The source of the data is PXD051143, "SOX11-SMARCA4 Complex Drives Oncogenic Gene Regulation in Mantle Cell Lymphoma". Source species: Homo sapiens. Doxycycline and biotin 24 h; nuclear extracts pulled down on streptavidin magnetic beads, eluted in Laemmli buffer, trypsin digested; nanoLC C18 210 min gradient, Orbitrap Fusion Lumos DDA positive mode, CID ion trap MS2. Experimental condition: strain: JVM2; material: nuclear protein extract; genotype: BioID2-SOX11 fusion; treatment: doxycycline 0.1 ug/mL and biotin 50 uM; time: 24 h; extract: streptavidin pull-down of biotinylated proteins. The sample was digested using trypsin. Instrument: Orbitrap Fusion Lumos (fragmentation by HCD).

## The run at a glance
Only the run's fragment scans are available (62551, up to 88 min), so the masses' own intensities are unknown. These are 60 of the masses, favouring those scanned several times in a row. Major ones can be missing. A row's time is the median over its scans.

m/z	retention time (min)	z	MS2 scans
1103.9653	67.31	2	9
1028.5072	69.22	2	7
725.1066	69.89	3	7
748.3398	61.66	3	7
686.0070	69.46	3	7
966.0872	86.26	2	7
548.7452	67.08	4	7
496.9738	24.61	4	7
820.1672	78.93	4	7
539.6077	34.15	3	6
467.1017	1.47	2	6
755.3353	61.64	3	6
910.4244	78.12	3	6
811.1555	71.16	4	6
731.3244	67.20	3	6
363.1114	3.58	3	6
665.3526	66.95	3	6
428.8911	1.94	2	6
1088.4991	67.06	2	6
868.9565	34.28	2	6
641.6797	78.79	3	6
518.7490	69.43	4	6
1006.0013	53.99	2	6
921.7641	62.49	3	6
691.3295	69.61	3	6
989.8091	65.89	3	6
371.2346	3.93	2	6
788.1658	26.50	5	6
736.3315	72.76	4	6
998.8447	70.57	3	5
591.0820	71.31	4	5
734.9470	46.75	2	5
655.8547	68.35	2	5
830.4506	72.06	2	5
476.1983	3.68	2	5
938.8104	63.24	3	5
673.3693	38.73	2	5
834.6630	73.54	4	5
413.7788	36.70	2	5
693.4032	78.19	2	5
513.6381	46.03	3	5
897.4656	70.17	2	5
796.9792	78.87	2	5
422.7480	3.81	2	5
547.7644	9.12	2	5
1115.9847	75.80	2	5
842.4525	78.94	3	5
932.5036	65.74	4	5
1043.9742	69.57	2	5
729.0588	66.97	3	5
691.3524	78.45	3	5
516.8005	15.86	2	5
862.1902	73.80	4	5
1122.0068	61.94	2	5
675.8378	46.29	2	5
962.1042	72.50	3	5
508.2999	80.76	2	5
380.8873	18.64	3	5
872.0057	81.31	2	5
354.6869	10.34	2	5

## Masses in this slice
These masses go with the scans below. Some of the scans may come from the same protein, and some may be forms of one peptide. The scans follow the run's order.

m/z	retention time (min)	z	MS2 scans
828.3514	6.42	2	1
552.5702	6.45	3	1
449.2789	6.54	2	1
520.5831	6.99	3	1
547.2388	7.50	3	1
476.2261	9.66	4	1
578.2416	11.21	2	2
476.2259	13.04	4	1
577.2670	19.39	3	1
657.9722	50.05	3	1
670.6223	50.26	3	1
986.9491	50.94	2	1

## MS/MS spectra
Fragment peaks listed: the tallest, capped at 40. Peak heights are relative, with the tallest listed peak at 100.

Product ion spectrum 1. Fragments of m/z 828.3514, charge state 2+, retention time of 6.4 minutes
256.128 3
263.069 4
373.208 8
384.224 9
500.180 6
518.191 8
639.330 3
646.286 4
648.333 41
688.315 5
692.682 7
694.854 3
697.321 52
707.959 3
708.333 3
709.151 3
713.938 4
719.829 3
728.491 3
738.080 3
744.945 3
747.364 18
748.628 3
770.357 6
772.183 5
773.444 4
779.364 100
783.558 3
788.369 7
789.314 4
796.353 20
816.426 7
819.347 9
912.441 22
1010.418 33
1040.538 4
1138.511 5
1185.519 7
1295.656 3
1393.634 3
Sequence: M(+15.99)DPSAKPSASQS(+79.97)PEK
P(correct): 60%
Other possibilities: M(+15.99)DPSAKPSAS(+79.97)QSPEK 15%; M(+15.99)DPSAKPS(+79.97)ASQSPEK 10%
These differ only in where the modification sits.
From: Transcription factor SOX-11 (SOX11, P35716)
Ions assigned (top candidate):
int PSA: 256.128
b2: 263.069
y3: 373.208
int PSAK: 384.224
b5-H2O: 500.180
b5: 518.191
b6: 646.286
y13-H3PO4++: 648.333
y13-H2O++: 688.315
y13++: 697.321
precursor-H3PO4++: 779.364
precursor-CH4SO++: 796.353
precursor-H2O++: 819.347
y9-H3PO4: 912.441
y9: 1010.418
y10-H3PO4: 1040.538
y10: 1138.511
b12-H3PO4: 1185.519
y13-H3PO4: 1295.656
y13: 1393.634

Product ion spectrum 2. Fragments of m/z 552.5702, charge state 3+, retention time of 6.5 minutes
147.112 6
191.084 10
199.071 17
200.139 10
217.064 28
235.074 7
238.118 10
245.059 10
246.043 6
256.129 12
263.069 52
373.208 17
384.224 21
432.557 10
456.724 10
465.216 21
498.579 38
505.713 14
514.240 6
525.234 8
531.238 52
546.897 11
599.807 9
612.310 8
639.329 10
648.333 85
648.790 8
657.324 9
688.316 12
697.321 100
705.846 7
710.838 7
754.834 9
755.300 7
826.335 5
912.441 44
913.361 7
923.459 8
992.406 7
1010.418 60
Sequence: M(+15.99)DPSAKPSASQS(+79.97)PEK
P(correct): 85%
Other possibilities: M(+15.99)DPSAKPSAS(+79.97)QSPEK 10%
These differ only in where the modification sits.
From: Transcription factor SOX-11 (SOX11, P35716)
Ions assigned (top candidate):
y1: 147.112
b2-CH4SO: 199.071
int AK: 200.139
a2: 235.074
int PSA-H2O: 238.118
b2-H2O: 245.059
int PSA: 256.129
b2: 263.069
y3: 373.208
int PSAK: 384.224
y9-H3PO4++: 456.724
y13+++: 465.216
y9++: 505.713
precursor-CH4SO+++: 531.238
precursor-NH3+++: 546.897
y12-H3PO4++: 599.807
y13-H3PO4++: 648.333
y12++: 648.790
y6-H3PO4: 657.324
y13-H2O++: 688.316
y13++: 697.321
y14-H3PO4++: 705.846
y14++: 754.834
y6: 755.300
y7: 826.335
y9-H3PO4: 912.441
y8: 913.361
y9-H2O: 992.406
y9: 1010.418

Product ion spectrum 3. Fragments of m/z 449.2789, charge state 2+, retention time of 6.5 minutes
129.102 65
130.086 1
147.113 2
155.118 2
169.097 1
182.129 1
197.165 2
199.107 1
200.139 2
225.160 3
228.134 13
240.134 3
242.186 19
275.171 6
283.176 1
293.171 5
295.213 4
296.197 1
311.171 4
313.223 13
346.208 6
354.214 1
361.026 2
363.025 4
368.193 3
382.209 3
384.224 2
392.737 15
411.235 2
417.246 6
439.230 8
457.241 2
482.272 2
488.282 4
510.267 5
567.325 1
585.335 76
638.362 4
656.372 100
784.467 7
Sequence: LKAPAAAGAK
P(correct): 99%
From: Transcription factor SOX-11 (SOX11, P35716)
Ions assigned:
y1-H2O: 129.102
y1-NH3: 130.086
y1: 147.113
int AP: 169.097
y2-H2O: 200.139
b2-NH3: 225.160
int APA: 240.134
b2: 242.186
y3: 275.171
y7++: 293.171
b3-H2O: 295.213
b3-NH3: 296.197
int APAA: 311.171
b3: 313.223
y4: 346.208
int PAAAG: 368.193
y9-NH3++: 384.224
y9++: 392.737
y5: 417.246
int PAAAGA: 439.230
y6: 488.282
y7: 585.335
y8: 656.372
y9: 784.467

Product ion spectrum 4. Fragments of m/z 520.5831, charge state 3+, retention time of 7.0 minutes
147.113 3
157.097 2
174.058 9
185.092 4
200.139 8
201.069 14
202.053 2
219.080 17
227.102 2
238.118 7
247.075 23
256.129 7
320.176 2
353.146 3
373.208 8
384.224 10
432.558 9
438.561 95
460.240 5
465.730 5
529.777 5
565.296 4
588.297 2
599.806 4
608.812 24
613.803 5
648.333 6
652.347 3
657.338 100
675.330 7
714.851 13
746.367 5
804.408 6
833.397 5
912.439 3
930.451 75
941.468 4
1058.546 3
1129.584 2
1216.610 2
Sequence: MDPSAKPSASQSPEK
P(correct): 99%
From: Transcription factor SOX-11 (SOX11, P35716)
Ions assigned:
y1: 147.113
int PS-CO: 157.097
int PS: 185.092
int AK: 200.139
a2: 219.080
int PE: 227.102
int PSA-H2O: 238.118
b2: 247.075
int PSA: 256.129
y3: 373.208
int PSAK: 384.224
y13+++: 438.561
y4: 460.240
y9++: 465.730
y10++: 529.777
y11++: 565.296
y5: 588.297
y12-H2O++: 599.806
y12++: 608.812
y13-H2O++: 648.333
y13++: 657.338
y6: 675.330
y14++: 714.851
y7: 746.367
y8: 833.397
y9-H2O: 912.439
y9: 930.451
y10: 1058.546
y11: 1129.584
y12: 1216.610

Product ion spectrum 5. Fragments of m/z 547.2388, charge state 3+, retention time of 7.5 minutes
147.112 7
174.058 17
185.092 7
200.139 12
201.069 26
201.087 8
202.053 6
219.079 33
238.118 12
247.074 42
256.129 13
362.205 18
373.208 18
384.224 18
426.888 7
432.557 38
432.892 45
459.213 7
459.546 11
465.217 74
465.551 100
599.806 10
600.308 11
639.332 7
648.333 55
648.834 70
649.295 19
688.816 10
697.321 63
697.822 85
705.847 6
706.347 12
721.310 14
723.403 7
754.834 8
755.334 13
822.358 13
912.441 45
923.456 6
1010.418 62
Sequence: MDPSAKPSASQS(+79.97)PEK
P(correct): 45%
Other possibilities: MDPSAKPSAS(+79.97)QSPEK 30%; MDPSAKPS(+79.97)ASQSPEK 10%
These differ only in where the modification sits.
From: Transcription factor SOX-11 (SOX11, P35716)
Ions assigned (top candidate):
y1: 147.112
a2: 219.079
int PSA-H2O: 238.118
b2: 247.074
int PSA: 256.129
y3: 373.208
int PSAK: 384.224
y13+++: 465.217
y13+++ 13C: 465.551
y12-H3PO4++: 599.806
y12-H3PO4++ 13C: 600.308
y13-H3PO4++: 648.333
y13-H3PO4++ 13C: 648.834
y13++: 697.321
y13++ 13C: 697.822
y14-H3PO4++: 705.847
y14++: 754.834
y14++ 13C: 755.334
y9-H3PO4: 912.441
y9: 1010.418

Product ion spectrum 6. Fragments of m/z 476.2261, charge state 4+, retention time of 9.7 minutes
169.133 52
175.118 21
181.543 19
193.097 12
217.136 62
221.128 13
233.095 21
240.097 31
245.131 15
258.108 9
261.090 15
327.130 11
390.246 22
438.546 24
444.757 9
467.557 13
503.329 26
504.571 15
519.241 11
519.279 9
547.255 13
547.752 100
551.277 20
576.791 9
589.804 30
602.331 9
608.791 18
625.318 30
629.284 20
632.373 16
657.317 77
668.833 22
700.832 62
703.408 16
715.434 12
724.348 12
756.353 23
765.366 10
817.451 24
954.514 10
Sequence: IMEQSPDM(+15.99)HNAEISKR
P(correct): 99%
From: Transcription factor SOX-11 (SOX11, P35716) (or a close relative)
Ions assigned:
y1: 175.118
a2: 217.136
int ME-CO: 233.095
int EQ-H2O: 240.097
b2: 245.131
int EQ: 258.108
int ME: 261.090
y3: 390.246
y11+++: 438.546
y12+++: 467.557
y4: 503.329
y9-CH4SO++: 519.279
y9++: 551.277
y10-CH4SO++: 576.791
y10++: 608.791
y11-CH4SO++: 625.318
y5: 632.373
y11++: 657.317
y12-CH4SO++: 668.833
y12++: 700.832
y6: 703.408
y13-NH3++: 756.353
y7: 817.451
y8: 954.514

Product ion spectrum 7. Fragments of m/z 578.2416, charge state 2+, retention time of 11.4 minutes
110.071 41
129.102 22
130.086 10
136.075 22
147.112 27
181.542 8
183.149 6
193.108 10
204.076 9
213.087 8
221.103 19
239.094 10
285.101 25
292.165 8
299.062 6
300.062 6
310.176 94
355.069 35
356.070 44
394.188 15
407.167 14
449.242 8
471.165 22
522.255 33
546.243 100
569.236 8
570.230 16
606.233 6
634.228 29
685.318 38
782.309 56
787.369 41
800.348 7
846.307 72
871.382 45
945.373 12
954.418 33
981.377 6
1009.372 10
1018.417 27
Sequence: HM(+15.99)ADYPDYK
P(correct): 99%
From: Transcription factor SOX-11 (SOX11, P35716) (or a close relative)
Ions assigned:
immonium H: 110.071
y1-H2O: 129.102
y1-NH3: 130.086
immonium Y: 136.075
y1: 147.112
int PD: 213.087
b2-CH4SO: 221.103
b2: 285.101
y2-H2O: 292.165
y2: 310.176
b4-CH4SO: 407.167
b4: 471.165
y4: 522.255
precursor-CH4SO++: 546.243
precursor-H2O++: 569.236
b5-CH4SO: 570.230
a5: 606.233
b5: 634.228
y5: 685.318
b7-CH4SO: 782.309
y6: 800.348
b7: 846.307
y7: 871.382
b8-CH4SO: 945.373
y8-CH4SO: 954.418
a8: 981.377
b8: 1009.372
y8: 1018.417

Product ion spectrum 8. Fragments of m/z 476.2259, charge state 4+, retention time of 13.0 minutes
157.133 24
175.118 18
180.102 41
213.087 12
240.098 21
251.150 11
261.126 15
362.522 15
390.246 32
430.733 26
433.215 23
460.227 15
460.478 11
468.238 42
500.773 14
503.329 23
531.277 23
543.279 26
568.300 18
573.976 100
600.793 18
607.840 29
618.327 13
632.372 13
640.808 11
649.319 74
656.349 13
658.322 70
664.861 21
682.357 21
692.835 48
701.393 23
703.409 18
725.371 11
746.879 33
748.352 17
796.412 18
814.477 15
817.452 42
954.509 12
The same precursor as scan 6, but 3 min later. A modification may sit on another residue here, which would move the fragments between the two sites. The peaks in common include that scan's y1, y3, y4, y5, y6, y7 and y8.
Sequence: IM(+15.99)EQSPDMHNAEISKR
P(correct): 99%
From: Transcription factor SOX-11 (SOX11, P35716) (or a close relative)
Ions assigned:
y1: 175.118
b2: 261.126
y9+++: 362.522
y3: 390.246
y11+++: 433.215
precursor-CH4SO++++: 460.227
precursor-CH4SO++++ 13C: 460.478
y4: 503.329
y9++: 543.279
y10++: 600.793
y5: 632.372
y11-NH3++: 640.808
y11++: 649.319
y12++: 692.835
y6: 703.409
y13-NH3++: 748.352
y7: 817.452
y8: 954.509

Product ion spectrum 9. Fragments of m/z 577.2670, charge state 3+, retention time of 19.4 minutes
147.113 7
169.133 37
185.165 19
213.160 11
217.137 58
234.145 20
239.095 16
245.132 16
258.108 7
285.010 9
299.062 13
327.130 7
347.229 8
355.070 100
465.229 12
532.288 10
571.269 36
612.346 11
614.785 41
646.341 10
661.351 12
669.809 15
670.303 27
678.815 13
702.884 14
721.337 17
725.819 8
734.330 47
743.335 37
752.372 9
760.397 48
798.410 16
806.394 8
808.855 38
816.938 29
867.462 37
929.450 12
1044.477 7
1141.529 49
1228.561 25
Against scan 6, the neutral mass is about 172.10 Da lighter. Shared peaks include that scan's b2. Moved by the same mass, divided by the ion's charge: that scan's y9++ to 465.229 (y8++ here), y11++ to 571.269 (y10++ here), y12++ to 614.785 (y11++ here).
Sequence: IMEQSPDMHNAEISK
P(correct): 99%
From: Transcription factor SOX-11 (SOX11, P35716) (or a close relative)
Ions assigned:
y1: 147.113
a2: 217.137
y2: 234.145
b2: 245.132
int EQ: 258.108
y3: 347.229
y8++: 465.229
y10++: 571.269
y11++: 614.785
y6: 661.351
y12-H2O++: 669.809
y12-NH3++: 670.303
y12++: 678.815
y13-H2O++: 734.330
y13++: 743.335
y7: 798.410
y14++: 808.855
y8: 929.450
y9: 1044.477
y10: 1141.529
y11: 1228.561

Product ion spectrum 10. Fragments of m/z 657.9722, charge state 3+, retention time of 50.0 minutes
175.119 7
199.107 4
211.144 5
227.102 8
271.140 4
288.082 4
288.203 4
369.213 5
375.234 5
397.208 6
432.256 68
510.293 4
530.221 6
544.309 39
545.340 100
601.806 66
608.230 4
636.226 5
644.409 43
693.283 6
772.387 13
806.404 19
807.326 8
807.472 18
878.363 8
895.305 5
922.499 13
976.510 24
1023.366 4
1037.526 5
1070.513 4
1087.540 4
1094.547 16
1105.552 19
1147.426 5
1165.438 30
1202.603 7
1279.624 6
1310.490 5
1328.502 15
Sequence: AAQSGDYGGAGDDYVLGSLR
P(correct): 99%
From: Transcription factor SOX-11 (SOX11, P35716)
Ions assigned:
y1: 175.119
b3: 271.140
int GDD: 288.082
y2: 288.203
y3: 375.234
y4: 432.256
b6: 530.221
y5: 545.340
y6: 644.409
b7: 693.283
b9: 807.326
y7: 807.472
b10: 878.363
y8: 922.499
y9: 1037.526
y10: 1094.547
b13-H2O: 1147.426
b13: 1165.438
y13: 1279.624
b14-H2O: 1310.490
b14: 1328.502
Likely co-fragmented peptide: IPEGLFDPSNVK (2+), giving b2 211.144, b4 397.208, b5 510.293, y5 544.309, b7 772.387, y7 806.404, y9 976.510, b10 1070.513, y10 1105.552, y11 1202.603

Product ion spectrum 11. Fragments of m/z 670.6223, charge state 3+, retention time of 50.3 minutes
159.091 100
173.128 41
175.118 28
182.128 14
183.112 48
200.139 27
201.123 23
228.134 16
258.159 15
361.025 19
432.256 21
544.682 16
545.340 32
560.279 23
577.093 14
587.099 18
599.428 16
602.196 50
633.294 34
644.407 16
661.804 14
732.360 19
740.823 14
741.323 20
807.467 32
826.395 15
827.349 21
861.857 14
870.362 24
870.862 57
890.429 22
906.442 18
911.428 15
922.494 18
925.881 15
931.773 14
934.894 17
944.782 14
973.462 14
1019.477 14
Sequence: AAQSGDYGGAGDDYVLGSLR with a calcium ion in place of two protons (+37.947 Da); the site is not settled
P(correct): 40%
From: Transcription factor SOX-11 (SOX11, P35716), if the peptide is right
Ions assigned:
y1: 175.118
y4: 432.256
y5: 545.340
y6: 644.407
y14++: 740.823
y14++ 13C: 741.323
y7: 807.467
y17++: 870.362
y8: 922.494
y18-NH3++: 925.881

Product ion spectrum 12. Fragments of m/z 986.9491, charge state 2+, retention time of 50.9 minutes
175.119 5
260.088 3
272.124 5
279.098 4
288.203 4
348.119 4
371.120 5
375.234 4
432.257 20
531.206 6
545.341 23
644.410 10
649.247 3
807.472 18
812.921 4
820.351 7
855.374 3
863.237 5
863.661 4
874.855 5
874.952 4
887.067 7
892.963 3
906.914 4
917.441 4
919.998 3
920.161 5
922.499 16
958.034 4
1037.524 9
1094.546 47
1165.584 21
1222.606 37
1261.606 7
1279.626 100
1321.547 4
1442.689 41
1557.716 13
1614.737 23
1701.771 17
Compared with scan 10, this peptide measures about 0.99 Da heavier. Shared peaks include scan 10's y4, y5, y6, y7, y8, y9, y10 and y13. Shifted by that mass: that scan's b3 to 272.124, b6 to 531.206.
Sequence: AAQ(+0.98)SGDYGGAGDDYVLGSLR
P(correct): 95%
From: Transcription factor SOX-11 (SOX11, P35716)
Ions assigned:
y1: 175.119
int SGD: 260.088
b3: 272.124
int DY: 279.098
y2: 288.203
y3: 375.234
y4: 432.257
b6: 531.206
y5: 545.341
y6: 644.410
y7: 807.472
y8: 922.499
y9: 1037.524
y10: 1094.546
y11: 1165.584
y12: 1222.606
y13-H2O: 1261.606
y13: 1279.626
y14: 1442.689
y15: 1557.716
y16: 1614.737
y17: 1701.771

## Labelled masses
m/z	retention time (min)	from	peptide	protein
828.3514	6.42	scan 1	M(+15.99)DPSAKPSASQS(+79.97)PEK (site uncertain)	SOX11
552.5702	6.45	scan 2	M(+15.99)DPSAKPSASQS(+79.97)PEK (site uncertain)	SOX11
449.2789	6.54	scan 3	LKAPAAAGAK	SOX11
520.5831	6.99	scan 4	MDPSAKPSASQSPEK	SOX11
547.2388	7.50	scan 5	MDPSAKPSASQS(+79.97)PEK (site uncertain)	SOX11
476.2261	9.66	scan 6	IMEQSPDM(+15.99)HNAEISKR	SOX11 (or a close relative)
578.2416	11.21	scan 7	HM(+15.99)ADYPDYK	SOX11 (or a close relative)
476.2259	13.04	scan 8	IM(+15.99)EQSPDMHNAEISKR	SOX11 (or a close relative)
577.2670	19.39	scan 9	IMEQSPDMHNAEISK	SOX11 (or a close relative)
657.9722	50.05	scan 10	AAQSGDYGGAGDDYVLGSLR	SOX11
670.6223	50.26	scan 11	AAQSGDYGGAGDDYVLGSLR + a calcium ion in place of two protons (+37.947 Da) (site open) (only a guess)	SOX11, if the peptide is right
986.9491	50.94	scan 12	AAQ(+0.98)SGDYGGAGDDYVLGSLR	SOX11

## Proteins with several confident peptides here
- Scans 1, 2, 3, 4, 5, 6, 7, 8, 9, 10 and 12: 6 peptides of Transcription factor SOX-11 (SOX11, P35716). These scans cover residues 67-82, 109-117, 126-140, 170-179 and 185-204 of its 441 residues. 3 of the peptides could also come from a close relative. Scan 11 may belong here too.